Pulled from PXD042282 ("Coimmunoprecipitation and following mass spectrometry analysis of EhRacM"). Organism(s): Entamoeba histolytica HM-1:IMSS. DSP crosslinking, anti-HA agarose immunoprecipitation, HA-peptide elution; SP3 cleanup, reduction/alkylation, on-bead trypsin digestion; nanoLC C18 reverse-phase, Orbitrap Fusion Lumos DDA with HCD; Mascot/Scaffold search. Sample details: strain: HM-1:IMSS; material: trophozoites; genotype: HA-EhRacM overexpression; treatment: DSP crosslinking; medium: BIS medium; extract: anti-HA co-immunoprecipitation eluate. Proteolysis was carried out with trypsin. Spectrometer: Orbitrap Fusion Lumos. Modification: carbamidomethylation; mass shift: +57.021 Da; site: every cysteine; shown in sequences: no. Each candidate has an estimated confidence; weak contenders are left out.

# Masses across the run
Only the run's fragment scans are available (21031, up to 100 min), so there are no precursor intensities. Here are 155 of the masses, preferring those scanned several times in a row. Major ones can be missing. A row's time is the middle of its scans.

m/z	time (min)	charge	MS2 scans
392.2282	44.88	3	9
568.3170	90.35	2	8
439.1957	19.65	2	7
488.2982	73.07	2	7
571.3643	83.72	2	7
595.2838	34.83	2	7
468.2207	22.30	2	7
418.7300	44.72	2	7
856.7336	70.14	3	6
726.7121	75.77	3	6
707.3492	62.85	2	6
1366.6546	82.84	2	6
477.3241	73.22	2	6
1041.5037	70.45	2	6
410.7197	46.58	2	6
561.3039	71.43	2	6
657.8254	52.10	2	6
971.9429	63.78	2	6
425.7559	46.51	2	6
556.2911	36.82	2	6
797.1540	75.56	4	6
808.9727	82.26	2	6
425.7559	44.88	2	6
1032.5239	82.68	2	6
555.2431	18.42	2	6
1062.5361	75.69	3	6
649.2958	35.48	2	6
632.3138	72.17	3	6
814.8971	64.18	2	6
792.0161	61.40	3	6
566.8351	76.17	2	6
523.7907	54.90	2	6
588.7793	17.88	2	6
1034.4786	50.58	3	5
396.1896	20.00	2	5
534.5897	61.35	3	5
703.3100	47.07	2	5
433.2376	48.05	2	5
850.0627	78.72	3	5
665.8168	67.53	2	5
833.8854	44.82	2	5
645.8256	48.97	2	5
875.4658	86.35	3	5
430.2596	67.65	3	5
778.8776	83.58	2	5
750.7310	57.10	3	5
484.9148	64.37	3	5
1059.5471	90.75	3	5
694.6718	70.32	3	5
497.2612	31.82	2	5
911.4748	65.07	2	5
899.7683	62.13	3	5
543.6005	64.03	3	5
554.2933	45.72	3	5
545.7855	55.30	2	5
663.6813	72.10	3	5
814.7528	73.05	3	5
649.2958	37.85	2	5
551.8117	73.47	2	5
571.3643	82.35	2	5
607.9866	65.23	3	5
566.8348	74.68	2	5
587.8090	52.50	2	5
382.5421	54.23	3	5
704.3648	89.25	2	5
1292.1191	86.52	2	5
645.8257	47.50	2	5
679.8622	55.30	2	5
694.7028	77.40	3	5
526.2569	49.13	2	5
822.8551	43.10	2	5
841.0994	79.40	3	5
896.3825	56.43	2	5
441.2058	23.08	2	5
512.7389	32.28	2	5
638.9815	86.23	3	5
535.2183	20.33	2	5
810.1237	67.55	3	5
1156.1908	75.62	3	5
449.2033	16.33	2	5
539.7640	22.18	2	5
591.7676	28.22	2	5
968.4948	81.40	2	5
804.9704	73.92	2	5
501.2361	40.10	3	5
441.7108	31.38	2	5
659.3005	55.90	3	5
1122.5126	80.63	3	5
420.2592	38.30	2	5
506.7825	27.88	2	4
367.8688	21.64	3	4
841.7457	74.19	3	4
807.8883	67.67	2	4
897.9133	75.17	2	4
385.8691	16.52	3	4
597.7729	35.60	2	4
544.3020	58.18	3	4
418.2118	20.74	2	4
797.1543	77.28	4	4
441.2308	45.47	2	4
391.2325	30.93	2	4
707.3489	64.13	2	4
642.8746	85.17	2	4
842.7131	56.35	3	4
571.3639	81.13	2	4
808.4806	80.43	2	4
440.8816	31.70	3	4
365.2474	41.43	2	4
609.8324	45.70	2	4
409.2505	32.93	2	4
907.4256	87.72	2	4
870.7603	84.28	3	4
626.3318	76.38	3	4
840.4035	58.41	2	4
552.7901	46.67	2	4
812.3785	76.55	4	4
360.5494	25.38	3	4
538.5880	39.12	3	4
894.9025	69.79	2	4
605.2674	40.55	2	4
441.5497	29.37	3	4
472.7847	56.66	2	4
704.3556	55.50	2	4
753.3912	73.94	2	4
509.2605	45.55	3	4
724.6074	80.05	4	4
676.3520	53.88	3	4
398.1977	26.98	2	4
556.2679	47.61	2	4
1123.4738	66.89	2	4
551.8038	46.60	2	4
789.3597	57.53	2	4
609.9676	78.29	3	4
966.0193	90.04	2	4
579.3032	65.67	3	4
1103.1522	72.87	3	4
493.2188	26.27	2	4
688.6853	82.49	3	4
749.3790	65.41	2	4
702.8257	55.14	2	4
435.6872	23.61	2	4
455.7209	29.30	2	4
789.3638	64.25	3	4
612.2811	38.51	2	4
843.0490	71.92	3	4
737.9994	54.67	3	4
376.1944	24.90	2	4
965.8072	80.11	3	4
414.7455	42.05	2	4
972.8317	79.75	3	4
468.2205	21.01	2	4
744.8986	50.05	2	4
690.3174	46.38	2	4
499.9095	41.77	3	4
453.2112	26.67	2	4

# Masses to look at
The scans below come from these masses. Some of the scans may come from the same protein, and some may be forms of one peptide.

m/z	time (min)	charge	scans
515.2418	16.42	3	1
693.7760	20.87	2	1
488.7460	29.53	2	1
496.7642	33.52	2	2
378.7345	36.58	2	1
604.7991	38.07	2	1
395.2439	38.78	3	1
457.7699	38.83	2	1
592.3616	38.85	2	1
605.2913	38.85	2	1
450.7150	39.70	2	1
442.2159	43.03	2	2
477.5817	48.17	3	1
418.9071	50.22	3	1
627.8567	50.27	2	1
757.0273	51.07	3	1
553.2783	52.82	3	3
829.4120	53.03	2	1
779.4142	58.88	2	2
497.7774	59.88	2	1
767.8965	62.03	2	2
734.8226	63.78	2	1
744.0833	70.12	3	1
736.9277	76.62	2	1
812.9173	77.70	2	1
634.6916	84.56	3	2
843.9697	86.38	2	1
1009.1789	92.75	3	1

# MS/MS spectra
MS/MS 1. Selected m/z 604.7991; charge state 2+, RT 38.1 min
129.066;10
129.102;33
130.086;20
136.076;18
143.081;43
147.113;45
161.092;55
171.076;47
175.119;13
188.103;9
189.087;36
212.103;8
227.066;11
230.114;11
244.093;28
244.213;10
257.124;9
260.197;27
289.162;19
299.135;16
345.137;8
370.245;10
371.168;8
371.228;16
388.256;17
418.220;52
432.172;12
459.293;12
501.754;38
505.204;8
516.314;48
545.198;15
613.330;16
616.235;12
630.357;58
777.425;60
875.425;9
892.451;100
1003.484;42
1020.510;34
Peptide call: STQDFNGAQLK 99%
Protein: 26S protease regulatory subunit, putative (EHI_053020, C4M3C0)
Identified fragments:
129.066;10 <GA internal>
129.102;33 <y1-H2O>
130.086;20 <y1-NH3>
136.076;18 <n/a>
143.081;43 <n/a>
147.113;45 <y1>
161.092;55 <a2>
171.076;47 <b2-H2O>
175.119;13 <n/a>
188.103;9 <n/a>
189.087;36 <b2>
212.103;8 <TQ-H2O internal>
227.066;11 <n/a>
230.114;11 <TQ internal>
244.093;28 <QD internal>
244.213;10 <n/a>
257.124;9 <GAQ internal>
260.197;27 <y2>
289.162;19 <n/a>
299.135;16 <b3-H2O>
345.137;8 <TQD internal>
370.245;10 <y3-H2O>
371.168;8 <NGAQ internal>
371.228;16 <y3-NH3>
388.256;17 <y3>
418.220;52 <n/a>
432.172;12 <b4>
459.293;12 <y4>
501.754;38 <y9-H2O++>
505.204;8 <QDFN internal>
516.314;48 <y5>
545.198;15 <n/a>
613.330;16 <y6-NH3>
616.235;12 <n/a>
630.357;58 <y6>
777.425;60 <y7>
875.425;9 <y8-NH3>
892.451;100 <y8>
1003.484;42 <y9-NH3>
1020.510;34 <y9>

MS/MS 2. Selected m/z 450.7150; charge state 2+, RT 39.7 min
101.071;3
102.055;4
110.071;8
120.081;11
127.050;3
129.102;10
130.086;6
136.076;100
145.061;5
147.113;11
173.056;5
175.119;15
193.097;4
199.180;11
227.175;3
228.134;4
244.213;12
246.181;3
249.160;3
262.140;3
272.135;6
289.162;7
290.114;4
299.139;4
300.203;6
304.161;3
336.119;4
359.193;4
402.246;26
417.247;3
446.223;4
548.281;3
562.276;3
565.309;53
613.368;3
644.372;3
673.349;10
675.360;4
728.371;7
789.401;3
Peptide call: DGYYLNR 99%
Protein: Tyrosine kinase, putative (EHI_195050, C4M410)
Identified fragments:
101.071;3 <n/a>
102.055;4 <n/a>
110.071;8 <n/a>
120.081;11 <n/a>
127.050;3 <n/a>
129.102;10 <n/a>
130.086;6 <n/a>
136.076;100 <imm(Y)>
145.061;5 <a2>
147.113;11 <n/a>
173.056;5 <b2>
175.119;15 <y1>
193.097;4 <n/a>
199.180;11 <n/a>
227.175;3 <n/a>
228.134;4 <LN internal>
244.213;12 <n/a>
246.181;3 <n/a>
249.160;3 <n/a>
262.140;3 <n/a>
272.135;6 <y2-NH3>
289.162;7 <y2>
290.114;4 <n/a>
299.139;4 <n/a>
300.203;6 <n/a>
304.161;3 <n/a>
336.119;4 <b3>
359.193;4 <n/a>
402.246;26 <y3>
417.247;3 <n/a>
446.223;4 <n/a>
548.281;3 <y4-NH3>
562.276;3 <n/a>
565.309;53 <y4>
613.368;3 <n/a>
644.372;3 <n/a>
673.349;10 <n/a>
675.360;4 <n/a>
728.371;7 <y5>
789.401;3 <n/a>

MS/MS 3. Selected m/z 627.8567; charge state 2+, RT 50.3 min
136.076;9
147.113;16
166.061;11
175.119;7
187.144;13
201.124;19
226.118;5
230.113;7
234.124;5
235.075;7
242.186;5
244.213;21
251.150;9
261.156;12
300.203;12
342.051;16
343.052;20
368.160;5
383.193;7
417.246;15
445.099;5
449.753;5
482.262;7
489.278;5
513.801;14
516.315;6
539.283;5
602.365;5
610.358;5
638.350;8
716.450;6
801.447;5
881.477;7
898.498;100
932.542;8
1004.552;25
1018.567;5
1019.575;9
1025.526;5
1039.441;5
Peptide call: DLKPGDLVGVNK 99%
Protein: 26S protease regulatory subunit, putative (EHI_053020, C4M3C0)
Identified fragments:
136.076;9 <n/a>
147.113;16 <y1>
166.061;11 <n/a>
175.119;7 <n/a>
187.144;13 <n/a>
201.124;19 <a2>
226.118;5 <n/a>
230.113;7 <n/a>
234.124;5 <n/a>
235.075;7 <n/a>
242.186;5 <LK internal>
244.213;21 <n/a>
251.150;9 <n/a>
261.156;12 <y2>
300.203;12 <n/a>
342.051;16 <n/a>
343.052;20 <n/a>
368.160;5 <n/a>
383.193;7 <PGDL internal>
417.246;15 <y4>
445.099;5 <n/a>
449.753;5 <y9++>
482.262;7 <PGDLV internal>
489.278;5 <n/a>
513.801;14 <y10++>
516.315;6 <y5>
539.283;5 <PGDLVG internal>
602.365;5 <n/a>
610.358;5 <n/a>
638.350;8 <n/a>
716.450;6 <n/a>
801.447;5 <y8>
881.477;7 <y9-NH3>
898.498;100 <y9>
932.542;8 <n/a>
1004.552;25 <n/a>
1018.567;5 <n/a>
1019.575;9 <n/a>
1025.526;5 <n/a>
1039.441;5 <n/a>

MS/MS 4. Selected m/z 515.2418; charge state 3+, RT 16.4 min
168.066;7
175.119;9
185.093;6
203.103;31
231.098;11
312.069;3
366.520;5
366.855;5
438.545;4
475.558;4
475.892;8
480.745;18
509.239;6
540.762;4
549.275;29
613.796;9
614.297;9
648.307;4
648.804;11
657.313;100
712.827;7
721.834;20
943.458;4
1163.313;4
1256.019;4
Peptide call: TESEHSGDREIQR 99%
Protein: 26S protease regulatory subunit, putative (EHI_053020, C4M3C0)
Identified fragments:
168.066;7 <n/a>
175.119;9 <y1>
185.093;6 <n/a>
203.103;31 <a2>
231.098;11 <b2>
312.069;3 <n/a>
366.520;5 <n/a>
366.855;5 <n/a>
438.545;4 <y11+++>
475.558;4 <n/a>
475.892;8 <n/a>
480.745;18 <y8++>
509.239;6 <precursor-H2O+++>
540.762;4 <y9-NH3++>
549.275;29 <y9++>
613.796;9 <y10++>
614.297;9 <y10++ isotope>
648.307;4 <y11-H2O++>
648.804;11 <y11-NH3++>
657.313;100 <y11++>
712.827;7 <y12-H2O++>
721.834;20 <y12++>
943.458;4 <y8-NH3>
1163.313;4 <n/a>
1256.019;4 <n/a>

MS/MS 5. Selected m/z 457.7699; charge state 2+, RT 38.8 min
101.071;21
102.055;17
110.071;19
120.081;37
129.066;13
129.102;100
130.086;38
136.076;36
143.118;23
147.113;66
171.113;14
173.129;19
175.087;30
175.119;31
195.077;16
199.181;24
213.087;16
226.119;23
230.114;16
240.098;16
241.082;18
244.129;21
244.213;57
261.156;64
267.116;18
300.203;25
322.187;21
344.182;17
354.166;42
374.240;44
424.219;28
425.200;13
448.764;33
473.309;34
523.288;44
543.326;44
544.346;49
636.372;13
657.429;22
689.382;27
Peptide call: QELAVINK 99%
Protein: 26S protease regulatory subunit, putative (EHI_053020, C4M3C0)
Identified fragments:
101.071;21 <a1>
102.055;17 <imm(E)>
110.071;19 <n/a>
120.081;37 <n/a>
129.066;13 <n/a>
129.102;100 <y1-H2O>
130.086;38 <y1-NH3>
136.076;36 <n/a>
143.118;23 <AV-CO internal>
147.113;66 <y1>
171.113;14 <AV internal>
173.129;19 <n/a>
175.087;30 <n/a>
175.119;31 <n/a>
195.077;16 <n/a>
199.181;24 <n/a>
213.087;16 <n/a>
226.119;23 <n/a>
230.114;16 <a2>
240.098;16 <b2-H2O>
241.082;18 <b2-NH3>
244.129;21 <y2-NH3>
244.213;57 <n/a>
261.156;64 <y2>
267.116;18 <n/a>
300.203;25 <n/a>
322.187;21 <n/a>
344.182;17 <n/a>
354.166;42 <b3-NH3>
374.240;44 <y3>
424.219;28 <b4-H2O>
425.200;13 <b4-NH3>
448.764;33 <precursor-H2O++>
473.309;34 <y4>
523.288;44 <b5-H2O>
543.326;44 <n/a>
544.346;49 <y5>
636.372;13 <b6-H2O>
657.429;22 <y6>
689.382;27 <n/a>

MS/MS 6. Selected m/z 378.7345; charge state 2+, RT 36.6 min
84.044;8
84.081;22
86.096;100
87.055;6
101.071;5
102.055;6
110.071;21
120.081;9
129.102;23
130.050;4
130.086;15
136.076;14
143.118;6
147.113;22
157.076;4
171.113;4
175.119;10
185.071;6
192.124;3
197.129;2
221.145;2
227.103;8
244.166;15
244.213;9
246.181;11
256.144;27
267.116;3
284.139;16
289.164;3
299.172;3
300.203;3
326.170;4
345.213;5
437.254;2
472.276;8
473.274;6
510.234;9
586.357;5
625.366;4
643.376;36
Peptide call: LGIQTPK 99%
Protein: 26S protease regulatory subunit, putative (EHI_053020, C4M3C0)
Identified fragments:
84.044;8 <imm(Q-NH3)>
84.081;22 <imm(K-NH3)>
86.096;100 <imm(L/I)>
87.055;6 <n/a>
101.071;5 <imm(Q)>
102.055;6 <n/a>
110.071;21 <n/a>
120.081;9 <n/a>
129.102;23 <y1-H2O>
130.050;4 <n/a>
130.086;15 <y1-NH3>
136.076;14 <n/a>
143.118;6 <a2>
147.113;22 <y1>
157.076;4 <n/a>
171.113;4 <b2>
175.119;10 <n/a>
185.071;6 <n/a>
192.124;3 <n/a>
197.129;2 <n/a>
221.145;2 <n/a>
227.103;8 <n/a>
244.166;15 <y2>
244.213;9 <n/a>
246.181;11 <n/a>
256.144;27 <n/a>
267.116;3 <n/a>
284.139;16 <n/a>
289.164;3 <n/a>
299.172;3 <GIQ internal>
300.203;3 <n/a>
326.170;4 <n/a>
345.213;5 <y3>
437.254;2 <n/a>
472.276;8 <n/a>
473.274;6 <y4>
510.234;9 <n/a>
586.357;5 <y5>
625.366;4 <y6-H2O>
643.376;36 <y6>

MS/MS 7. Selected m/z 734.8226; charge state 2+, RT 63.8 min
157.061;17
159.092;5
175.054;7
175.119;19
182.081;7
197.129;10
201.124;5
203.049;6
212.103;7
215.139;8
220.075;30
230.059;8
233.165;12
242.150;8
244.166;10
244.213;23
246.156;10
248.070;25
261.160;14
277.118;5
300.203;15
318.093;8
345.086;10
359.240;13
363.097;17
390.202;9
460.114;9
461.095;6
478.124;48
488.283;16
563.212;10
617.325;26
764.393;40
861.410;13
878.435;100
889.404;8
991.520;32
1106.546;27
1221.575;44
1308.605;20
Peptide call: CSDDINFEELAR 99%
Protein: 26S protease regulatory subunit, putative (EHI_053020, C4M3C0)
Identified fragments:
157.061;17 <n/a>
159.092;5 <n/a>
175.054;7 <n/a>
175.119;19 <y1>
182.081;7 <n/a>
197.129;10 <n/a>
201.124;5 <n/a>
203.049;6 <n/a>
212.103;7 <n/a>
215.139;8 <n/a>
220.075;30 <a2>
230.059;8 <b2-H2O>
233.165;12 <n/a>
242.150;8 <n/a>
244.166;10 <n/a>
244.213;23 <n/a>
246.156;10 <y2>
248.070;25 <b2>
261.160;14 <n/a>
277.118;5 <FE internal>
300.203;15 <n/a>
318.093;8 <SDD internal>
345.086;10 <b3-H2O>
359.240;13 <y3>
363.097;17 <b3>
390.202;9 <n/a>
460.114;9 <b4-H2O>
461.095;6 <n/a>
478.124;48 <b4>
488.283;16 <y4>
563.212;10 <n/a>
617.325;26 <y5>
764.393;40 <y6>
861.410;13 <y7-NH3>
878.435;100 <y7>
889.404;8 <n/a>
991.520;32 <y8>
1106.546;27 <y9>
1221.575;44 <y10>
1308.605;20 <y11>

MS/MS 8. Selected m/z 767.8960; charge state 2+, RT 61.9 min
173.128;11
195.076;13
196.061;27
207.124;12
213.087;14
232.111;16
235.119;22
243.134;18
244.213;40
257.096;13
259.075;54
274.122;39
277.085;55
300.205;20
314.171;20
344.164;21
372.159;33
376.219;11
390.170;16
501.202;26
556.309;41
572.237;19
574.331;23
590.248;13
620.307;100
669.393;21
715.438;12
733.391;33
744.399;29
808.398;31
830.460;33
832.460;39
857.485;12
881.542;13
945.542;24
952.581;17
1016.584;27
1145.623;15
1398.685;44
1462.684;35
Peptide call: EM(ox)IEAIVLPM(ox)TQK 99%
Protein: 26S protease regulatory subunit, putative (EHI_053020, C4M3C0)
Identified fragments:
173.128;11 <n/a>
195.076;13 <n/a>
196.061;27 <n/a>
207.124;12 <n/a>
213.087;14 <b2-CH4SO>
232.111;16 <n/a>
235.119;22 <n/a>
243.134;18 <IE internal>
244.213;40 <n/a>
257.096;13 <n/a>
259.075;54 <b2-H2O>
274.122;39 <n/a>
277.085;55 <b2>
300.205;20 <n/a>
314.171;20 <IEA internal>
344.164;21 <n/a>
372.159;33 <b3-H2O>
376.219;11 <y3>
390.170;16 <b3>
501.202;26 <b4-H2O>
556.309;41 <y5-CH4SO>
572.237;19 <b5-H2O>
574.331;23 <n/a>
590.248;13 <b5>
620.307;100 <y5>
669.393;21 <y6-CH4SO>
715.438;12 <n/a>
733.391;33 <y6>
744.399;29 <n/a>
808.398;31 <n/a>
830.460;33 <n/a>
832.460;39 <y7>
857.485;12 <n/a>
881.542;13 <y8-CH4SO>
945.542;24 <y8>
952.581;17 <y9-CH4SO>
1016.584;27 <y9>
1145.623;15 <y10>
1398.685;44 <n/a>
1462.684;35 <n/a>

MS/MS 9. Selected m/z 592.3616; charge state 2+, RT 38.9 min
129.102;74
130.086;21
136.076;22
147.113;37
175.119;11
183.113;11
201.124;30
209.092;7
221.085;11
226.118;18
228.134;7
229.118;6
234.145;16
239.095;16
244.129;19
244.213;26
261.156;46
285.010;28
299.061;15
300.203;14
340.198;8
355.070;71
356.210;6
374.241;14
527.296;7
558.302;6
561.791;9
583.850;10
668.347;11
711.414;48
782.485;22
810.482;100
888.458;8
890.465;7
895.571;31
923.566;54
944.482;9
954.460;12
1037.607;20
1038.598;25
Against scan 5, this peptide measures about 269.18 Da heavier. Recurring here: that scan's y1, y2 and y3.
Peptide call: IRQELAVINK 99%
Protein: 26S protease regulatory subunit, putative (EHI_053020, C4M3C0)
Identified fragments:
129.102;74 <y1-H2O>
130.086;21 <y1-NH3>
136.076;22 <n/a>
147.113;37 <y1>
175.119;11 <n/a>
183.113;11 <n/a>
201.124;30 <n/a>
209.092;7 <n/a>
221.085;11 <n/a>
226.118;18 <n/a>
228.134;7 <IN internal>
229.118;6 <n/a>
234.145;16 <n/a>
239.095;16 <n/a>
244.129;19 <y2-NH3>
244.213;26 <n/a>
261.156;46 <y2>
285.010;28 <n/a>
299.061;15 <n/a>
300.203;14 <n/a>
340.198;8 <n/a>
355.070;71 <n/a>
356.210;6 <b6++>
374.241;14 <y3>
527.296;7 <b4>
558.302;6 <n/a>
561.791;9 <n/a>
583.850;10 <precursor-NH3++>
668.347;11 <n/a>
711.414;48 <b6>
782.485;22 <a7>
810.482;100 <b7>
888.458;8 <n/a>
890.465;7 <n/a>
895.571;31 <a8>
923.566;54 <b8>
944.482;9 <n/a>
954.460;12 <n/a>
1037.607;20 <b9>
1038.598;25 <n/a>

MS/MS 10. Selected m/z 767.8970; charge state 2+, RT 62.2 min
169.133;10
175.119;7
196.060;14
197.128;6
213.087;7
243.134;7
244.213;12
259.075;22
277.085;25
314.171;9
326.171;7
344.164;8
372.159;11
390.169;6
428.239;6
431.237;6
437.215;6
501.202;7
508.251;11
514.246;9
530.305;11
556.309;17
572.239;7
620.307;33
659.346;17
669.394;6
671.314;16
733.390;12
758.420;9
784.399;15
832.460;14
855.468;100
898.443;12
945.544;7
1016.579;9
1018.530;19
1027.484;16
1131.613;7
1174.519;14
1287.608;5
The same precursor as scan 8 and at about the same time. The peaks in common include scan 8's b2, b3, y5, y6, y7, y8 and y9.
Peptide call: EM(ox)IEAIVLPM(ox)TQK 99%
Protein: 26S protease regulatory subunit, putative (EHI_053020, C4M3C0)
Identified fragments:
169.133;10 <n/a>
175.119;7 <n/a>
196.060;14 <n/a>
197.128;6 <n/a>
213.087;7 <b2-CH4SO>
243.134;7 <n/a>
244.213;12 <n/a>
259.075;22 <b2-H2O>
277.085;25 <b2>
314.171;9 <IEA internal>
326.171;7 <b3-CH4SO>
344.164;8 <n/a>
372.159;11 <b3-H2O>
390.169;6 <b3>
428.239;6 <n/a>
431.237;6 <n/a>
437.215;6 <n/a>
501.202;7 <b4-H2O>
508.251;11 <n/a>
514.246;9 <n/a>
530.305;11 <n/a>
556.309;17 <y5-CH4SO>
572.239;7 <b5-H2O>
620.307;33 <y5>
659.346;17 <n/a>
669.394;6 <y6-CH4SO>
671.314;16 <n/a>
733.390;12 <y6>
758.420;9 <n/a>
784.399;15 <n/a>
832.460;14 <y7>
855.468;100 <n/a>
898.443;12 <n/a>
945.544;7 <y8>
1016.579;9 <y9>
1018.530;19 <n/a>
1027.484;16 <n/a>
1131.613;7 <n/a>
1174.519;14 <n/a>
1287.608;5 <n/a>

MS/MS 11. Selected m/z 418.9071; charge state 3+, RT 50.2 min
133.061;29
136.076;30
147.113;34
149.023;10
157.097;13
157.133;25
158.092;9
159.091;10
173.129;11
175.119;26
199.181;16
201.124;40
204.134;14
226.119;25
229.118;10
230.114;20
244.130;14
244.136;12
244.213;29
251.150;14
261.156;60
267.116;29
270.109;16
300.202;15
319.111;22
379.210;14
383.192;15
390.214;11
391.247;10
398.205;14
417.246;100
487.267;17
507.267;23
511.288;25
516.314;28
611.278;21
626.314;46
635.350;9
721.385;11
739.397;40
The same neutral mass as scan 3, in a different charge state and at about the same time. Shared peaks include scan 3's y1, y2, y4 and y5.
Peptide call: DLKPGDLVGVNK 99%
Protein: 26S protease regulatory subunit, putative (EHI_053020, C4M3C0)
Identified fragments:
133.061;29 <n/a>
136.076;30 <n/a>
147.113;34 <y1>
149.023;10 <n/a>
157.097;13 <VG internal>
157.133;25 <n/a>
158.092;9 <n/a>
159.091;10 <n/a>
173.129;11 <n/a>
175.119;26 <n/a>
199.181;16 <n/a>
201.124;40 <a2>
204.134;14 <n/a>
226.119;25 <n/a>
229.118;10 <b2>
230.114;20 <n/a>
244.130;14 <y2-NH3>
244.136;12 <n/a>
244.213;29 <n/a>
251.150;14 <n/a>
261.156;60 <y2>
267.116;29 <n/a>
270.109;16 <PGD internal>
300.202;15 <n/a>
319.111;22 <n/a>
379.210;14 <n/a>
383.192;15 <PGDL internal>
390.214;11 <n/a>
391.247;10 <n/a>
398.205;14 <KPGD internal>
417.246;100 <y4>
487.267;17 <n/a>
507.267;23 <n/a>
511.288;25 <b5>
516.314;28 <y5>
611.278;21 <n/a>
626.314;46 <b6>
635.350;9 <n/a>
721.385;11 <b7-H2O>
739.397;40 <b7>

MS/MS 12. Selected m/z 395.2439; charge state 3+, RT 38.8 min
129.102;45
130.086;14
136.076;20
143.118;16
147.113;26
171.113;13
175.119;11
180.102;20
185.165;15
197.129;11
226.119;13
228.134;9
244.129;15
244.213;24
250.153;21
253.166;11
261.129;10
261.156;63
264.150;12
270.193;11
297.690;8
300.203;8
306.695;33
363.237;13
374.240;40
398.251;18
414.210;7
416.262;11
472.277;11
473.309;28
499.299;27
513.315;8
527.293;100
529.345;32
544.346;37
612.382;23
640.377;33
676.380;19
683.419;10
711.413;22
The same neutral mass as scan 9, in a different charge state and at about the same time. The peaks in common include that scan's b4, b6, y1, y2 and y3.
Peptide call: IRQELAVINK 99%
Protein: 26S protease regulatory subunit, putative (EHI_053020, C4M3C0)
Identified fragments:
129.102;45 <y1-H2O>
130.086;14 <y1-NH3>
136.076;20 <n/a>
143.118;16 <AV-CO internal>
147.113;26 <y1>
171.113;13 <AV internal>
175.119;11 <n/a>
180.102;20 <n/a>
185.165;15 <n/a>
197.129;11 <n/a>
226.119;13 <n/a>
228.134;9 <IN internal>
244.129;15 <y2-NH3>
244.213;24 <n/a>
250.153;21 <n/a>
253.166;11 <b2-NH3>
261.129;10 <n/a>
261.156;63 <y2>
264.150;12 <b4++>
270.193;11 <b2>
297.690;8 <n/a>
300.203;8 <n/a>
306.695;33 <n/a>
363.237;13 <n/a>
374.240;40 <y3>
398.251;18 <b3>
414.210;7 <RQE internal>
416.262;11 <n/a>
472.277;11 <n/a>
473.309;28 <y4>
499.299;27 <a4>
513.315;8 <n/a>
527.293;100 <b4>
529.345;32 <n/a>
544.346;37 <y5>
612.382;23 <a5>
640.377;33 <b5>
676.380;19 <n/a>
683.419;10 <a6>
711.413;22 <b6>

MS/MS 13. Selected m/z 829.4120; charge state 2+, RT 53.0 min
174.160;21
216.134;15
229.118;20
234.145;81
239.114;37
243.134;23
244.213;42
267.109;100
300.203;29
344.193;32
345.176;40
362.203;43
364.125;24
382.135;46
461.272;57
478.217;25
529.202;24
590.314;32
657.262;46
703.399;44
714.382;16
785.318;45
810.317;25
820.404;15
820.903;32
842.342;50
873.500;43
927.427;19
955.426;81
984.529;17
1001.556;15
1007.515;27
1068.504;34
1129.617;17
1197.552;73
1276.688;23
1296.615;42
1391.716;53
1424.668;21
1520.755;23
Peptide call: HEDFQQGILEVQSK 99%
Protein: 26S protease regulatory subunit, putative (EHI_053020, C4M3C0)
Identified fragments:
174.160;21 <n/a>
216.134;15 <y2-H2O>
229.118;20 <EV internal>
234.145;81 <y2>
239.114;37 <a2>
243.134;23 <LE internal>
244.213;42 <n/a>
267.109;100 <b2>
300.203;29 <n/a>
344.193;32 <y3-H2O>
345.176;40 <y3-NH3>
362.203;43 <y3>
364.125;24 <b3-H2O>
382.135;46 <b3>
461.272;57 <y4>
478.217;25 <b8++>
529.202;24 <b4>
590.314;32 <y5>
657.262;46 <b5>
703.399;44 <y6>
714.382;16 <n/a>
785.318;45 <b6>
810.317;25 <n/a>
820.404;15 <precursor-H2O++>
820.903;32 <precursor-NH3++>
842.342;50 <b7>
873.500;43 <y8>
927.427;19 <a8>
955.426;81 <b8>
984.529;17 <y9-NH3>
1001.556;15 <y9>
1007.515;27 <n/a>
1068.504;34 <b9>
1129.617;17 <y10>
1197.552;73 <b10>
1276.688;23 <y11>
1296.615;42 <b11>
1391.716;53 <y12>
1424.668;21 <b12>
1520.755;23 <y13>

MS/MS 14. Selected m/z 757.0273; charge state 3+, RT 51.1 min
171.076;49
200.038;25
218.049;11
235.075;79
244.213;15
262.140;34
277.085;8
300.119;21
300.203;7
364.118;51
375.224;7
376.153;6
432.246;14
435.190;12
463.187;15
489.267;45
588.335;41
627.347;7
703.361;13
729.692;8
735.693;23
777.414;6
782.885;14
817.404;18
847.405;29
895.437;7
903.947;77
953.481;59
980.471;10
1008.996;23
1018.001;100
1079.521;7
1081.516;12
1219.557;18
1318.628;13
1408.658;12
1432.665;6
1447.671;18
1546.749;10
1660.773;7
Peptide call: SM(ox)EVIERPTETYNDVGGLDK 99%
Protein: 26S protease regulatory subunit, putative (EHI_053020, C4M3C0)
Identified fragments:
171.076;49 <b2-CH4SO>
200.038;25 <n/a>
218.049;11 <n/a>
235.075;79 <b2>
244.213;15 <n/a>
262.140;34 <y2>
277.085;8 <M(ox)E internal>
300.119;21 <b3-CH4SO>
300.203;7 <n/a>
364.118;51 <b3>
375.224;7 <y3>
376.153;6 <M(ox)EV internal>
432.246;14 <y4>
435.190;12 <a4>
463.187;15 <b4>
489.267;45 <y5>
588.335;41 <y6>
627.347;7 <n/a>
703.361;13 <y7>
729.692;8 <n/a>
735.693;23 <precursor-CH4SO+++>
777.414;6 <n/a>
782.885;14 <y14++>
817.404;18 <y8>
847.405;29 <y15++>
895.437;7 <y16-NH3++>
903.947;77 <y16++>
953.481;59 <y17++>
980.471;10 <y9>
1008.996;23 <y18-H2O++>
1018.001;100 <y18++>
1079.521;7 <n/a>
1081.516;12 <y10>
1219.557;18 <n/a>
1318.628;13 <n/a>
1408.658;12 <y13>
1432.665;6 <n/a>
1447.671;18 <n/a>
1546.749;10 <y14-H2O>
1660.773;7 <n/a>

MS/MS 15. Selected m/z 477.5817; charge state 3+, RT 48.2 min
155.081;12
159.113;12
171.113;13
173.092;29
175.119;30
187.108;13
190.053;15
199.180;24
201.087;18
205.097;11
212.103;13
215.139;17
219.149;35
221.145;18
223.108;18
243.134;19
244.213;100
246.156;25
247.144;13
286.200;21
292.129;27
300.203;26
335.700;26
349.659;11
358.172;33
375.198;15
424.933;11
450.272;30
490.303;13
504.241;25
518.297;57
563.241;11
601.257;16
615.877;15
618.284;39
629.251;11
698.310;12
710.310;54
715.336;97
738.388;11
Peptide call: KIEFPTPNEEAR 99%
Protein: 26S protease regulatory subunit, putative (EHI_053020, C4M3C0)
Identified fragments:
155.081;12 <n/a>
159.113;12 <n/a>
171.113;13 <n/a>
173.092;29 <n/a>
175.119;30 <y1>
187.108;13 <n/a>
190.053;15 <n/a>
199.180;24 <n/a>
201.087;18 <n/a>
205.097;11 <n/a>
212.103;13 <n/a>
215.139;17 <n/a>
219.149;35 <n/a>
221.145;18 <n/a>
223.108;18 <n/a>
243.134;19 <n/a>
244.213;100 <n/a>
246.156;25 <y2>
247.144;13 <n/a>
286.200;21 <n/a>
292.129;27 <n/a>
300.203;26 <n/a>
335.700;26 <n/a>
349.659;11 <y6-NH3++>
358.172;33 <y6++>
375.198;15 <y3>
424.933;11 <n/a>
450.272;30 <n/a>
490.303;13 <a4>
504.241;25 <y4>
518.297;57 <b4>
563.241;11 <n/a>
601.257;16 <y5-NH3>
615.877;15 <n/a>
618.284;39 <y5>
629.251;11 <n/a>
698.310;12 <y6-NH3>
710.310;54 <n/a>
715.336;97 <y6>
738.388;11 <n/a>

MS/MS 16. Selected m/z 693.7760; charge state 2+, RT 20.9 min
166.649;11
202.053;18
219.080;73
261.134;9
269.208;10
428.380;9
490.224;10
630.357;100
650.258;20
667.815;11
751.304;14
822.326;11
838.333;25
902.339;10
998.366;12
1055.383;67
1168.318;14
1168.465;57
Peptide call: AM(ox)IGCSTCNNDK 99%
Protein: Tyrosine kinase, putative (EHI_195050, C4M410)
Identified fragments:
166.649;11 <n/a>
202.053;18 <n/a>
219.080;73 <b2>
261.134;9 <n/a>
269.208;10 <n/a>
428.380;9 <n/a>
490.224;10 <y4>
630.357;100 <n/a>
650.258;20 <y5>
667.815;11 <n/a>
751.304;14 <y6>
822.326;11 <n/a>
838.333;25 <y7>
902.339;10 <n/a>
998.366;12 <y8>
1055.383;67 <y9>
1168.318;14 <n/a>
1168.465;57 <y10>

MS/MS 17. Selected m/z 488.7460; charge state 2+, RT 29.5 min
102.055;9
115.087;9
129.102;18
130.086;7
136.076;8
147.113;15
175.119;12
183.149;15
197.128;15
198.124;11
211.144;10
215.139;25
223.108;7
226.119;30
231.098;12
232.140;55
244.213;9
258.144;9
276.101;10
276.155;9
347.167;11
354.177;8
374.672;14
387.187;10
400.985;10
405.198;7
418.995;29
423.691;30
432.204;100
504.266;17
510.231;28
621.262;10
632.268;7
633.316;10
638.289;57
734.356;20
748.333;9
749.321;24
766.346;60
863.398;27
Peptide call: LPQQYDGR 99%
Protein: 26S protease regulatory subunit, putative (EHI_053020, C4M3C0)
Identified fragments:
102.055;9 <n/a>
115.087;9 <n/a>
129.102;18 <n/a>
130.086;7 <n/a>
136.076;8 <imm(Y)>
147.113;15 <n/a>
175.119;12 <y1>
183.149;15 <a2>
197.128;15 <n/a>
198.124;11 <PQ-CO internal>
211.144;10 <b2>
215.139;25 <n/a>
223.108;7 <n/a>
226.119;30 <PQ internal>
231.098;12 <n/a>
232.140;55 <y2>
244.213;9 <n/a>
258.144;9 <n/a>
276.101;10 <n/a>
276.155;9 <n/a>
347.167;11 <y3>
354.177;8 <PQQ internal>
374.672;14 <y6-H2O++>
387.187;10 <n/a>
400.985;10 <n/a>
405.198;7 <n/a>
418.995;29 <n/a>
423.691;30 <y7-NH3++>
432.204;100 <y7++>
504.266;17 <n/a>
510.231;28 <y4>
621.262;10 <y5-NH3>
632.268;7 <PQQYD internal>
633.316;10 <n/a>
638.289;57 <y5>
734.356;20 <n/a>
748.333;9 <y6-H2O>
749.321;24 <y6-NH3>
766.346;60 <y6>
863.398;27 <y7>

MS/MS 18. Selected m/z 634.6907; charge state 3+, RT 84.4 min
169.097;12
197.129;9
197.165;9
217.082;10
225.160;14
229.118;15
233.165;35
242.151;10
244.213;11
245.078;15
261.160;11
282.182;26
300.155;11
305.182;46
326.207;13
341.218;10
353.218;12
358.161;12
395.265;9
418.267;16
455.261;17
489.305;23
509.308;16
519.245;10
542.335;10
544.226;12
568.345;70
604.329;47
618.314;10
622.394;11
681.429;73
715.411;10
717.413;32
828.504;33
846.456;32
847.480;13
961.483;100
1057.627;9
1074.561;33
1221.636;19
Peptide call: SKAPAIIFIDEIDAIGTK 99%
Protein: 26S protease regulatory subunit, putative (EHI_053020, C4M3C0)
Identified fragments:
169.097;12 <AP internal>
197.129;9 <n/a>
197.165;9 <n/a>
217.082;10 <DE-CO internal>
225.160;14 <n/a>
229.118;15 <ID internal>
233.165;35 <IF-CO internal>
242.151;10 <AIG internal>
244.213;11 <n/a>
245.078;15 <DE internal>
261.160;11 <IF internal>
282.182;26 <PAI internal>
300.155;11 <IDA internal>
305.182;46 <y3>
326.207;13 <n/a>
341.218;10 <b7++>
353.218;12 <APAI internal>
358.161;12 <IDE internal>
395.265;9 <PAII internal>
418.267;16 <y4>
455.261;17 <b5>
489.305;23 <y5>
509.308;16 <n/a>
519.245;10 <n/a>
542.335;10 <PAIIF internal>
544.226;12 <n/a>
568.345;70 <b6>
604.329;47 <y6>
618.314;10 <n/a>
622.394;11 <n/a>
681.429;73 <b7>
715.411;10 <n/a>
717.413;32 <y7>
828.504;33 <b8>
846.456;32 <y8>
847.480;13 <n/a>
961.483;100 <y9>
1057.627;9 <n/a>
1074.561;33 <y10>
1221.636;19 <y11>

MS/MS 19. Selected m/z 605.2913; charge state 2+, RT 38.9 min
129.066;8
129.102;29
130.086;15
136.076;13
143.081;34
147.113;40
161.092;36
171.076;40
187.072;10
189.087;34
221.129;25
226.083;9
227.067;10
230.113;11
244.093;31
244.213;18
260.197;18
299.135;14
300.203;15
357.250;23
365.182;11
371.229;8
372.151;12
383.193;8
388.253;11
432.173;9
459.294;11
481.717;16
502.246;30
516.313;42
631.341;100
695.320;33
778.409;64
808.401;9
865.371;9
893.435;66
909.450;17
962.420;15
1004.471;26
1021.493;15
Compared with scan 1, this peptide measures about 0.98 Da heavier. Recurring here: that scan's b2, b4, y1, y2, y3, y4 and y5. Shifted by that mass: that scan's y6 to 631.341, y7 to 778.409, y8 to 893.435, y9 to 1021.493.
Peptide call: STQDFN(deam)GAQLK 99%
Protein: 26S protease regulatory subunit, putative (EHI_053020, C4M3C0)
Identified fragments:
129.066;8 <GA internal>
129.102;29 <y1-H2O>
130.086;15 <y1-NH3>
136.076;13 <n/a>
143.081;34 <n/a>
147.113;40 <y1>
161.092;36 <a2>
171.076;40 <b2-H2O>
187.072;10 <n/a>
189.087;34 <b2>
221.129;25 <n/a>
226.083;9 <n/a>
227.067;10 <n/a>
230.113;11 <TQ internal>
244.093;31 <QD internal>
244.213;18 <n/a>
260.197;18 <y2>
299.135;14 <b3-H2O>
300.203;15 <n/a>
357.250;23 <n/a>
365.182;11 <n/a>
371.229;8 <y3-NH3>
372.151;12 <N(deam)GAQ internal>
383.193;8 <n/a>
388.253;11 <y3>
432.173;9 <b4>
459.294;11 <y4>
481.717;16 <n/a>
502.246;30 <y9-H2O++>
516.313;42 <y5>
631.341;100 <y6>
695.320;33 <n/a>
778.409;64 <y7>
808.401;9 <n/a>
865.371;9 <n/a>
893.435;66 <y8>
909.450;17 <n/a>
962.420;15 <n/a>
1004.471;26 <y9-NH3>
1021.493;15 <y9>

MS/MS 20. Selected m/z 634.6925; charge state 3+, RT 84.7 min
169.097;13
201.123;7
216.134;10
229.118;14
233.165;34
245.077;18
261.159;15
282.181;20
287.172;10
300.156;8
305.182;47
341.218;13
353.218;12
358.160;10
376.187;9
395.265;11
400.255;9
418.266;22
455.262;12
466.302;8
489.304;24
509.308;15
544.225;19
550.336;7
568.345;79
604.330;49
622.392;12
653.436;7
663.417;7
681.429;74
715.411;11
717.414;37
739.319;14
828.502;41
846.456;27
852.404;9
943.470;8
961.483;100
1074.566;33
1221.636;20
The same precursor as scan 18 and at about the same time. The peaks in common include scan 18's y4, y5, y6, y7, y8, y9, y10 and y11.
Peptide call: SKAPAIIFIDEIDAIGTK 99%
Protein: 26S protease regulatory subunit, putative (EHI_053020, C4M3C0)
Identified fragments:
169.097;13 <AP internal>
201.123;7 <y4-NH3++>
216.134;10 <b2>
229.118;14 <ID internal>
233.165;34 <IF-CO internal>
245.077;18 <DE internal>
261.159;15 <IF internal>
282.181;20 <PAI internal>
287.172;10 <b3>
300.156;8 <IDA internal>
305.182;47 <y3>
341.218;13 <b7++>
353.218;12 <APAI internal>
358.160;10 <IDE internal>
376.187;9 <FID internal>
395.265;11 <PAII internal>
400.255;9 <y4-H2O>
418.266;22 <y4>
455.262;12 <b5>
466.302;8 <n/a>
489.304;24 <y5>
509.308;15 <n/a>
544.225;19 <n/a>
550.336;7 <b6-H2O>
568.345;79 <b6>
604.330;49 <y6>
622.392;12 <n/a>
653.436;7 <a7>
663.417;7 <b7-H2O>
681.429;74 <b7>
715.411;11 <n/a>
717.414;37 <y7>
739.319;14 <n/a>
828.502;41 <b8>
846.456;27 <y8>
852.404;9 <n/a>
943.470;8 <y9-H2O>
961.483;100 <y9>
1074.566;33 <y10>
1221.636;20 <y11>

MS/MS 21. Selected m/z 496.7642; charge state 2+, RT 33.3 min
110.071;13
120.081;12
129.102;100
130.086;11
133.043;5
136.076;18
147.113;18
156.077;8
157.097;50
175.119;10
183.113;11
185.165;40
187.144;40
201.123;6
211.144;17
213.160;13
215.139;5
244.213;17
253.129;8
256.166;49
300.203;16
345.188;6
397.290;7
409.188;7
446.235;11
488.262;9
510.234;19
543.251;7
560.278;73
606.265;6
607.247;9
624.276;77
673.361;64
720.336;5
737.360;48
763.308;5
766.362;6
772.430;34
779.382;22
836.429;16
Peptide call: GVVINTSM(ox)R 99%
Protein: 26S protease regulatory subunit, putative (EHI_053020, C4M3C0)
Identified fragments:
110.071;13 <n/a>
120.081;12 <n/a>
129.102;100 <a2>
130.086;11 <n/a>
133.043;5 <n/a>
136.076;18 <n/a>
147.113;18 <n/a>
156.077;8 <n/a>
157.097;50 <b2>
175.119;10 <y1>
183.113;11 <n/a>
185.165;40 <VI-CO internal>
187.144;40 <n/a>
201.123;6 <n/a>
211.144;17 <n/a>
213.160;13 <VI internal>
215.139;5 <n/a>
244.213;17 <n/a>
253.129;8 <n/a>
256.166;49 <b3>
300.203;16 <n/a>
345.188;6 <y3-CH4SO>
397.290;7 <n/a>
409.188;7 <y3>
446.235;11 <y4-CH4SO>
488.262;9 <n/a>
510.234;19 <y4>
543.251;7 <n/a>
560.278;73 <y5-CH4SO>
606.265;6 <y5-H2O>
607.247;9 <y5-NH3>
624.276;77 <y5>
673.361;64 <y6-CH4SO>
720.336;5 <y6-NH3>
737.360;48 <y6>
763.308;5 <n/a>
766.362;6 <n/a>
772.430;34 <y7-CH4SO>
779.382;22 <n/a>
836.429;16 <y7>

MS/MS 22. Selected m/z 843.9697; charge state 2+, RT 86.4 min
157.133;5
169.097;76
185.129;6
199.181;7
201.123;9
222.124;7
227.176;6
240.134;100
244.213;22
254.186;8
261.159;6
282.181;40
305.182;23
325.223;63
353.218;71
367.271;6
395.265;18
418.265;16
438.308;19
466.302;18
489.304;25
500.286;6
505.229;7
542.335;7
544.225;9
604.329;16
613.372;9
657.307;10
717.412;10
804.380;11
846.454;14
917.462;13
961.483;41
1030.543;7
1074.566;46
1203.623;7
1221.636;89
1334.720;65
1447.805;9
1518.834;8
Relative to scan 18, this peptide measures about 215.13 Da lighter. Shared peaks include that scan's y4, y5, y6, y7, y8, y9, y10 and y11. Shifted by that mass: that scan's b5 to 240.134 (b3 here), b6 to 353.218 (b4 here), b7 to 466.302 (b5 here), b8 to 613.372 (b6 here).
Peptide call: APAIIFIDEIDAIGTK 99%
Protein: 26S protease regulatory subunit, putative (EHI_053020, C4M3C0)
Identified fragments:
157.133;5 <AI-CO internal>
169.097;76 <b2>
185.129;6 <AI internal>
199.181;7 <II-CO internal>
201.123;9 <n/a>
222.124;7 <b3-H2O>
227.176;6 <II internal>
240.134;100 <b3>
244.213;22 <n/a>
254.186;8 <n/a>
261.159;6 <IF internal>
282.181;40 <PAI internal>
305.182;23 <y3>
325.223;63 <a4>
353.218;71 <b4>
367.271;6 <n/a>
395.265;18 <PAII internal>
418.265;16 <y4>
438.308;19 <a5>
466.302;18 <b5>
489.304;25 <y5>
500.286;6 <n/a>
505.229;7 <FIDE internal>
542.335;7 <PAIIF internal>
544.225;9 <n/a>
604.329;16 <y6>
613.372;9 <b6>
657.307;10 <n/a>
717.412;10 <y7>
804.380;11 <n/a>
846.454;14 <y8>
917.462;13 <n/a>
961.483;41 <y9>
1030.543;7 <n/a>
1074.566;46 <y10>
1203.623;7 <y11-H2O>
1221.636;89 <y11>
1334.720;65 <y12>
1447.805;9 <y13>
1518.834;8 <y14>

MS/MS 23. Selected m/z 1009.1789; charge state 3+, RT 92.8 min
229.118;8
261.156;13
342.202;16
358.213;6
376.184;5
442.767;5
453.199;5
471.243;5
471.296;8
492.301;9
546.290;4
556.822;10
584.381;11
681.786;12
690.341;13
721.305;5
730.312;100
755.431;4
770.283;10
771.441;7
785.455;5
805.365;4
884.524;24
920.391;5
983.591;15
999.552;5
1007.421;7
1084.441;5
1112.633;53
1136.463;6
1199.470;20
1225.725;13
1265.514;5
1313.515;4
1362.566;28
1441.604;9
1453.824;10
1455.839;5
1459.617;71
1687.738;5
Peptide call: LPFLISNVVEILDLPPEESDDGSGLDNK 99%
Protein: 26S protease regulatory subunit, putative (EHI_053020, C4M3C0)
Identified fragments:
229.118;8 <VE internal>
261.156;13 <y2>
342.202;16 <VEI internal>
358.213;6 <b3>
376.184;5 <y3>
442.767;5 <n/a>
453.199;5 <PPEE internal>
471.243;5 <EILD internal>
471.296;8 <b4>
492.301;9 <n/a>
546.290;4 <y5>
556.822;10 <n/a>
584.381;11 <b5>
681.786;12 <y13++>
690.341;13 <y7>
721.305;5 <y14-H2O++>
730.312;100 <y14++>
755.431;4 <n/a>
770.283;10 <n/a>
771.441;7 <n/a>
785.455;5 <b7>
805.365;4 <y8>
884.524;24 <b8>
920.391;5 <y9>
983.591;15 <b9>
999.552;5 <n/a>
1007.421;7 <y10>
1084.441;5 <n/a>
1112.633;53 <b10>
1136.463;6 <y11>
1199.470;20 <n/a>
1225.725;13 <b11>
1265.514;5 <y12>
1313.515;4 <n/a>
1362.566;28 <y13>
1441.604;9 <y14-H2O>
1453.824;10 <b13>
1455.839;5 <n/a>
1459.617;71 <y14>
1687.738;5 <y16>

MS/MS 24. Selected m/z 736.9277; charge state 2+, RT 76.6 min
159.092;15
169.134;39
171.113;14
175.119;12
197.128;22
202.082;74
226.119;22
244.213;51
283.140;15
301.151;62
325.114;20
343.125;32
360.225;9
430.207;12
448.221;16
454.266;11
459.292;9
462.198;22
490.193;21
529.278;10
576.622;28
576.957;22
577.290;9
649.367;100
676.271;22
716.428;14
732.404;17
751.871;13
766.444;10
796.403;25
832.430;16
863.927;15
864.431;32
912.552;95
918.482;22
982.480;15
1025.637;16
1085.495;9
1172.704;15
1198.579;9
Peptide call: SNVFLPVSGLVNVK 99%
Protein: 26S protease regulatory subunit, putative (EHI_053020, C4M3C0)
Identified fragments:
159.092;15 <n/a>
169.134;39 <n/a>
171.113;14 <n/a>
175.119;12 <n/a>
197.128;22 <n/a>
202.082;74 <b2>
226.119;22 <n/a>
244.213;51 <n/a>
283.140;15 <b3-H2O>
301.151;62 <b3>
325.114;20 <n/a>
343.125;32 <n/a>
360.225;9 <y3>
430.207;12 <b4-H2O>
448.221;16 <b4>
454.266;11 <PVSGL internal>
459.292;9 <y4>
462.198;22 <n/a>
490.193;21 <n/a>
529.278;10 <n/a>
576.622;28 <n/a>
576.957;22 <n/a>
577.290;9 <n/a>
649.367;100 <n/a>
676.271;22 <n/a>
716.428;14 <y7>
732.404;17 <n/a>
751.871;13 <n/a>
766.444;10 <n/a>
796.403;25 <n/a>
832.430;16 <n/a>
863.927;15 <n/a>
864.431;32 <n/a>
912.552;95 <y9>
918.482;22 <n/a>
982.480;15 <n/a>
1025.637;16 <y10>
1085.495;9 <n/a>
1172.704;15 <y11>
1198.579;9 <n/a>

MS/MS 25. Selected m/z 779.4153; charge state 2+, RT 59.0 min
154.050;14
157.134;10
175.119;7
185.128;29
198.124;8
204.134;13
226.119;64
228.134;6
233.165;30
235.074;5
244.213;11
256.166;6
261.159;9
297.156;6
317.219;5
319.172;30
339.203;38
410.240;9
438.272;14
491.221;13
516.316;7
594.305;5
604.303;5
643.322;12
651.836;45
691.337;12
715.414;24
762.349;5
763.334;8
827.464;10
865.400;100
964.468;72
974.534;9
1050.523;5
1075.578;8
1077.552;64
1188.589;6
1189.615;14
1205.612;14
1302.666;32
Peptide call: LAAPQLVSSSIGDGSR 99%
Protein: 26S protease regulatory subunit, putative (EHI_053020, C4M3C0)
Identified fragments:
154.050;14 <n/a>
157.134;10 <a2>
175.119;7 <y1>
185.128;29 <b2>
198.124;8 <PQ-CO internal>
204.134;13 <n/a>
226.119;64 <PQ internal>
228.134;6 <n/a>
233.165;30 <n/a>
235.074;5 <n/a>
244.213;11 <n/a>
256.166;6 <b3>
261.159;9 <n/a>
297.156;6 <APQ internal>
317.219;5 <n/a>
319.172;30 <y3>
339.203;38 <PQL internal>
410.240;9 <APQL internal>
438.272;14 <PQLV internal>
491.221;13 <y5>
516.316;7 <n/a>
594.305;5 <y12-H2O++>
604.303;5 <y6>
643.322;12 <y13-NH3++>
651.836;45 <y13++>
691.337;12 <y7>
715.414;24 <n/a>
762.349;5 <n/a>
763.334;8 <n/a>
827.464;10 <n/a>
865.400;100 <y9>
964.468;72 <y10>
974.534;9 <n/a>
1050.523;5 <n/a>
1075.578;8 <n/a>
1077.552;64 <y11>
1188.589;6 <y12-NH3>
1189.615;14 <n/a>
1205.612;14 <y12>
1302.666;32 <y13>

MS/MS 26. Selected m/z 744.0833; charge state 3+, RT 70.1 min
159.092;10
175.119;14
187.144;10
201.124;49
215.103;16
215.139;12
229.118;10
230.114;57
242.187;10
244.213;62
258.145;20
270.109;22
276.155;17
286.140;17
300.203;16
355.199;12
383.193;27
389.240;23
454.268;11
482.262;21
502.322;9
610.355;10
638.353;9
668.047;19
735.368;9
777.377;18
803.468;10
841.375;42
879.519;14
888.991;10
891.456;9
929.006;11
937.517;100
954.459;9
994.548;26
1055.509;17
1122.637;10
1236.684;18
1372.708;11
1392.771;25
Relative to scan 11, the neutral mass is about 975.53 Da heavier. Shared peaks include scan 11's b2. Shifted by that mass: that scan's y1 to 1122.637 (y9 here), y4 to 1392.771 (y12 here).
Peptide call: DLKPGDLVGVNKDTYLILEK 99%
Protein: 26S protease regulatory subunit, putative (EHI_053020, C4M3C0)
Identified fragments:
159.092;10 <n/a>
175.119;14 <n/a>
187.144;10 <n/a>
201.124;49 <a2>
215.103;16 <n/a>
215.139;12 <n/a>
229.118;10 <b2>
230.114;57 <n/a>
242.187;10 <LK internal>
244.213;62 <n/a>
258.145;20 <y2-H2O>
270.109;22 <PGD internal>
276.155;17 <y2>
286.140;17 <GDL internal>
300.203;16 <n/a>
355.199;12 <n/a>
383.193;27 <PGDL internal>
389.240;23 <y3>
454.268;11 <b4>
482.262;21 <PGDLV internal>
502.322;9 <y4>
610.355;10 <n/a>
638.353;9 <n/a>
668.047;19 <y18+++>
735.368;9 <n/a>
777.377;18 <n/a>
803.468;10 <n/a>
841.375;42 <n/a>
879.519;14 <y7>
888.991;10 <y16++>
891.456;9 <n/a>
929.006;11 <y17-NH3++>
937.517;100 <y17++>
954.459;9 <n/a>
994.548;26 <b10>
1055.509;17 <n/a>
1122.637;10 <y9>
1236.684;18 <b12>
1372.708;11 <n/a>
1392.771;25 <y12>

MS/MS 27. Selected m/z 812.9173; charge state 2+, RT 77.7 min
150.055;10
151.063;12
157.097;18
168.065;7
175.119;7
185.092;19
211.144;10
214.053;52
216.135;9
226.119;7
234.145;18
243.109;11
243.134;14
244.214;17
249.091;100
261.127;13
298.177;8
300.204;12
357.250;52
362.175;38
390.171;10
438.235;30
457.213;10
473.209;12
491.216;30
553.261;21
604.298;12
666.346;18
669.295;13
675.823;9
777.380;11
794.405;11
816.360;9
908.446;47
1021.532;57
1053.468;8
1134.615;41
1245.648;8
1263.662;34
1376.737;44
Peptide call: TM(ox)LELLNQLDGFSK 99%
Protein: 26S protease regulatory subunit, putative (EHI_053020, C4M3C0)
Identified fragments:
150.055;10 <n/a>
151.063;12 <n/a>
157.097;18 <n/a>
168.065;7 <n/a>
175.119;7 <n/a>
185.092;19 <b2-CH4SO>
211.144;10 <n/a>
214.053;52 <n/a>
216.135;9 <y2-H2O>
226.119;7 <n/a>
234.145;18 <y2>
243.109;11 <NQ internal>
243.134;14 <LE internal>
244.214;17 <n/a>
249.091;100 <b2>
261.127;13 <M(ox)L internal>
298.177;8 <b3-CH4SO>
300.204;12 <n/a>
357.250;52 <n/a>
362.175;38 <b3>
390.171;10 <M(ox)LE internal>
438.235;30 <y4>
457.213;10 <n/a>
473.209;12 <b4-H2O>
491.216;30 <b4>
553.261;21 <y5>
604.298;12 <b5>
666.346;18 <y6>
669.295;13 <n/a>
675.823;9 <n/a>
777.380;11 <y7-NH3>
794.405;11 <y7>
816.360;9 <n/a>
908.446;47 <y8>
1021.532;57 <y9>
1053.468;8 <n/a>
1134.615;41 <y10>
1245.648;8 <y11-H2O>
1263.662;34 <y11>
1376.737;44 <y12>

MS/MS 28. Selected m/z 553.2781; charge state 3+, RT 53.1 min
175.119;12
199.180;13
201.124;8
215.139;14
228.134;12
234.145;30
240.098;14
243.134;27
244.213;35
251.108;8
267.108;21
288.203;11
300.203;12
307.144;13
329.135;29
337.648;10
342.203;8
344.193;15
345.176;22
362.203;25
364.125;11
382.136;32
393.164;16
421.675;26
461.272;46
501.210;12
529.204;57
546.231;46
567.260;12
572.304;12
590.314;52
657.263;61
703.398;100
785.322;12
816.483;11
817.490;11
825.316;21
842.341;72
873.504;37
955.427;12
Same neutral mass as scan 13, in a different charge state and at about the same time. Recurring here: that scan's b7, b8, y2, y3, y4, y5, y6 and y8.
Peptide call: HEDFQQGILEVQSK 99%
Protein: 26S protease regulatory subunit, putative (EHI_053020, C4M3C0)
Identified fragments:
175.119;12 <n/a>
199.180;13 <n/a>
201.124;8 <n/a>
215.139;14 <LE-CO internal>
228.134;12 <VQ internal>
234.145;30 <y2>
240.098;14 <n/a>
243.134;27 <LE internal>
244.213;35 <n/a>
251.108;8 <n/a>
267.108;21 <b2>
288.203;11 <n/a>
300.203;12 <n/a>
307.144;13 <n/a>
329.135;29 <b5++>
337.648;10 <n/a>
342.203;8 <LEV internal>
344.193;15 <y3-H2O>
345.176;22 <y3-NH3>
362.203;25 <y3>
364.125;11 <b3-H2O>
382.136;32 <b3>
393.164;16 <b6++>
421.675;26 <b7++>
461.272;46 <y4>
501.210;12 <a4>
529.204;57 <b4>
546.231;46 <n/a>
567.260;12 <n/a>
572.304;12 <y5-H2O>
590.314;52 <y5>
657.263;61 <b5>
703.398;100 <y6>
785.322;12 <b6>
816.483;11 <y7>
817.490;11 <y7 isotope>
825.316;21 <b7-NH3>
842.341;72 <b7>
873.504;37 <y8>
955.427;12 <b8>

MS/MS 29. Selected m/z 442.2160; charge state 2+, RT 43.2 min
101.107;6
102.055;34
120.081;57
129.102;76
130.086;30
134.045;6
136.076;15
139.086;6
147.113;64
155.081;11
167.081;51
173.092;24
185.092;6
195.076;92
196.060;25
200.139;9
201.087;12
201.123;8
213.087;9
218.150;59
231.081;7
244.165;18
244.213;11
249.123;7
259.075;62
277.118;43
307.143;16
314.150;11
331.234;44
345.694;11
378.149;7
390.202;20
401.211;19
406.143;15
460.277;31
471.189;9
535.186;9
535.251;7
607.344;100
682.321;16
Peptide call: EM(ox)FELAK 99%
Protein: 26S protease regulatory subunit, putative (EHI_053020, C4M3C0)
Identified fragments:
101.107;6 <imm(K)>
102.055;34 <a1>
120.081;57 <imm(F)>
129.102;76 <y1-H2O>
130.086;30 <y1-NH3>
134.045;6 <n/a>
136.076;15 <n/a>
139.086;6 <n/a>
147.113;64 <y1>
155.081;11 <n/a>
167.081;51 <n/a>
173.092;24 <n/a>
185.092;6 <n/a>
195.076;92 <n/a>
196.060;25 <n/a>
200.139;9 <y2-H2O>
201.087;12 <n/a>
201.123;8 <y2-NH3>
213.087;9 <b2-CH4SO>
218.150;59 <y2>
231.081;7 <n/a>
244.165;18 <n/a>
244.213;11 <n/a>
249.123;7 <FE-CO internal>
259.075;62 <b2-H2O>
277.118;43 <FE internal>
307.143;16 <n/a>
314.150;11 <n/a>
331.234;44 <y3>
345.694;11 <n/a>
378.149;7 <n/a>
390.202;20 <FEL internal>
401.211;19 <n/a>
406.143;15 <b3-H2O>
460.277;31 <y4>
471.189;9 <n/a>
535.186;9 <b4-H2O>
535.251;7 <n/a>
607.344;100 <y5>
682.321;16 <n/a>

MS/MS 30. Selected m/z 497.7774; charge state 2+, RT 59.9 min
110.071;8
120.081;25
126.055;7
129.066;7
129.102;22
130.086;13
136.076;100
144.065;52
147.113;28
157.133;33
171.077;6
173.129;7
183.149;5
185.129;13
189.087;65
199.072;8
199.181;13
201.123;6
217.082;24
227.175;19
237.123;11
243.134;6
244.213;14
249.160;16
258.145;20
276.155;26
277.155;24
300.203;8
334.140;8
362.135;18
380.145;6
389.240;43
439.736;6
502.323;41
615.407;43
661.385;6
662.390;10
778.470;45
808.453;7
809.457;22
Compared with scan 26, the neutral mass is about 1235.69 Da lighter. Recurring here: scan 26's y2, y3 and y4.
Peptide call: DTYLILEK 99%
Protein: 26S protease regulatory subunit, putative (EHI_053020, C4M3C0)
Identified fragments:
110.071;8 <n/a>
120.081;25 <n/a>
126.055;7 <n/a>
129.066;7 <n/a>
129.102;22 <y1-H2O>
130.086;13 <y1-NH3>
136.076;100 <imm(Y)>
144.065;52 <n/a>
147.113;28 <y1>
157.133;33 <n/a>
171.077;6 <n/a>
173.129;7 <n/a>
183.149;5 <n/a>
185.129;13 <n/a>
189.087;65 <a2>
199.072;8 <b2-H2O>
199.181;13 <LI-CO internal>
201.123;6 <n/a>
217.082;24 <b2>
227.175;19 <LI internal>
237.123;11 <n/a>
243.134;6 <LE internal>
244.213;14 <n/a>
249.160;16 <YL-CO internal>
258.145;20 <y2-H2O>
276.155;26 <y2>
277.155;24 <YL internal>
300.203;8 <n/a>
334.140;8 <n/a>
362.135;18 <b3-H2O>
380.145;6 <b3>
389.240;43 <y3>
439.736;6 <n/a>
502.323;41 <y4>
615.407;43 <y5>
661.385;6 <n/a>
662.390;10 <n/a>
778.470;45 <y6>
808.453;7 <n/a>
809.457;22 <n/a>

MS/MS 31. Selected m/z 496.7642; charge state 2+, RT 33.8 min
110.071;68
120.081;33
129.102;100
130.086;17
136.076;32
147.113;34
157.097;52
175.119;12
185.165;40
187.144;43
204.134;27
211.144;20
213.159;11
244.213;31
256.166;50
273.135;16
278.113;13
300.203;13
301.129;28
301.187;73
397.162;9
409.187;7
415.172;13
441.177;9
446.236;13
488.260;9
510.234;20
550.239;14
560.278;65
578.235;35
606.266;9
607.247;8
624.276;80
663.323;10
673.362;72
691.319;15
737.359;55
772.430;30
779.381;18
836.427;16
The same precursor as scan 21. Shared peaks include scan 21's b2, b3, y1, y3, y4, y5, y6 and y7.
Peptide call: GVVINTSM(ox)R 99%
Protein: 26S protease regulatory subunit, putative (EHI_053020, C4M3C0)
Identified fragments:
110.071;68 <n/a>
120.081;33 <n/a>
129.102;100 <a2>
130.086;17 <n/a>
136.076;32 <n/a>
147.113;34 <n/a>
157.097;52 <b2>
175.119;12 <y1>
185.165;40 <n/a>
187.144;43 <n/a>
204.134;27 <n/a>
211.144;20 <n/a>
213.159;11 <n/a>
244.213;31 <n/a>
256.166;50 <b3>
273.135;16 <n/a>
278.113;13 <n/a>
300.203;13 <n/a>
301.129;28 <n/a>
301.187;73 <n/a>
397.162;9 <n/a>
409.187;7 <y3>
415.172;13 <n/a>
441.177;9 <n/a>
446.236;13 <y4-CH4SO>
488.260;9 <n/a>
510.234;20 <y4>
550.239;14 <n/a>
560.278;65 <y5-CH4SO>
578.235;35 <n/a>
606.266;9 <y5-H2O>
607.247;8 <y5-NH3>
624.276;80 <y5>
663.323;10 <n/a>
673.362;72 <y6-CH4SO>
691.319;15 <n/a>
737.359;55 <y6>
772.430;30 <y7-CH4SO>
779.381;18 <n/a>
836.427;16 <y7>

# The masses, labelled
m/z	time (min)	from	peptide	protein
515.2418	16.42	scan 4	TESEHSGDREIQR	26S protease regulatory subunit, putative (C4M3C0)
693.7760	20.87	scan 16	AM(ox)IGCSTCNNDK	Tyrosine kinase, putative (C4M410)
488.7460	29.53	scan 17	LPQQYDGR	26S protease regulatory subunit, putative (C4M3C0)
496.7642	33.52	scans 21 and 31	GVVINTSM(ox)R	26S protease regulatory subunit, putative (C4M3C0)
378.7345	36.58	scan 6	LGIQTPK	26S protease regulatory subunit, putative (C4M3C0)
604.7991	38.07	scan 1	STQDFNGAQLK	26S protease regulatory subunit, putative (C4M3C0)
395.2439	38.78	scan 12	IRQELAVINK	26S protease regulatory subunit, putative (C4M3C0)
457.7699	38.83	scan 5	QELAVINK	26S protease regulatory subunit, putative (C4M3C0)
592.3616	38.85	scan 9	IRQELAVINK	26S protease regulatory subunit, putative (C4M3C0)
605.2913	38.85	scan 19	STQDFN(deam)GAQLK	26S protease regulatory subunit, putative (C4M3C0)
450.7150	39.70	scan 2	DGYYLNR	Tyrosine kinase, putative (C4M410)
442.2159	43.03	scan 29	EM(ox)FELAK	26S protease regulatory subunit, putative (C4M3C0)
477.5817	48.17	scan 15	KIEFPTPNEEAR	26S protease regulatory subunit, putative (C4M3C0)
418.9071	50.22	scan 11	DLKPGDLVGVNK	26S protease regulatory subunit, putative (C4M3C0)
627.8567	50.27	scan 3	DLKPGDLVGVNK	26S protease regulatory subunit, putative (C4M3C0)
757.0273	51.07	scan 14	SM(ox)EVIERPTETYNDVGGLDK	26S protease regulatory subunit, putative (C4M3C0)
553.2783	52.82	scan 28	HEDFQQGILEVQSK	26S protease regulatory subunit, putative (C4M3C0)
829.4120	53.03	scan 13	HEDFQQGILEVQSK	26S protease regulatory subunit, putative (C4M3C0)
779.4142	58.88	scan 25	LAAPQLVSSSIGDGSR	26S protease regulatory subunit, putative (C4M3C0)
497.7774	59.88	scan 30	DTYLILEK	26S protease regulatory subunit, putative (C4M3C0)
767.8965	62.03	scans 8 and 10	EM(ox)IEAIVLPM(ox)TQK	26S protease regulatory subunit, putative (C4M3C0)
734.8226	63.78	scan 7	CSDDINFEELAR	26S protease regulatory subunit, putative (C4M3C0)
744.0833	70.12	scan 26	DLKPGDLVGVNKDTYLILEK	26S protease regulatory subunit, putative (C4M3C0)
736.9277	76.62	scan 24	SNVFLPVSGLVNVK	26S protease regulatory subunit, putative (C4M3C0)
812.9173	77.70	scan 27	TM(ox)LELLNQLDGFSK	26S protease regulatory subunit, putative (C4M3C0)
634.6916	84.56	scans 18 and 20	SKAPAIIFIDEIDAIGTK	26S protease regulatory subunit, putative (C4M3C0)
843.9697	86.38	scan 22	APAIIFIDEIDAIGTK	26S protease regulatory subunit, putative (C4M3C0)
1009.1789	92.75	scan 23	LPFLISNVVEILDLPPEESDDGSGLDNK	26S protease regulatory subunit, putative (C4M3C0)

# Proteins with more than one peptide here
- Scans 1, 3, 4, 5, 6, 7, 8, 9, 10, 11, 12, 13, 14, 15, 17, 18, 19, 20, 21, 22, 23, 24, 25, 26, 27, 28, 29, 30 and 31: 22 peptides of 26S protease regulatory subunit, putative (EHI_053020, C4M3C0). These scans cover residues 46-55, 70-97, 104-154, 157-176, 180-192, 198-204, 234-249, 253-277, 279-305, 334-345, 358-380 and 400-413 of its 422 residues.
- Scans 2 and 16: 2 peptides of Tyrosine kinase, putative (EHI_195050, C4M410). These scans cover residues 297-303 and 474-485 of its 1697 residues.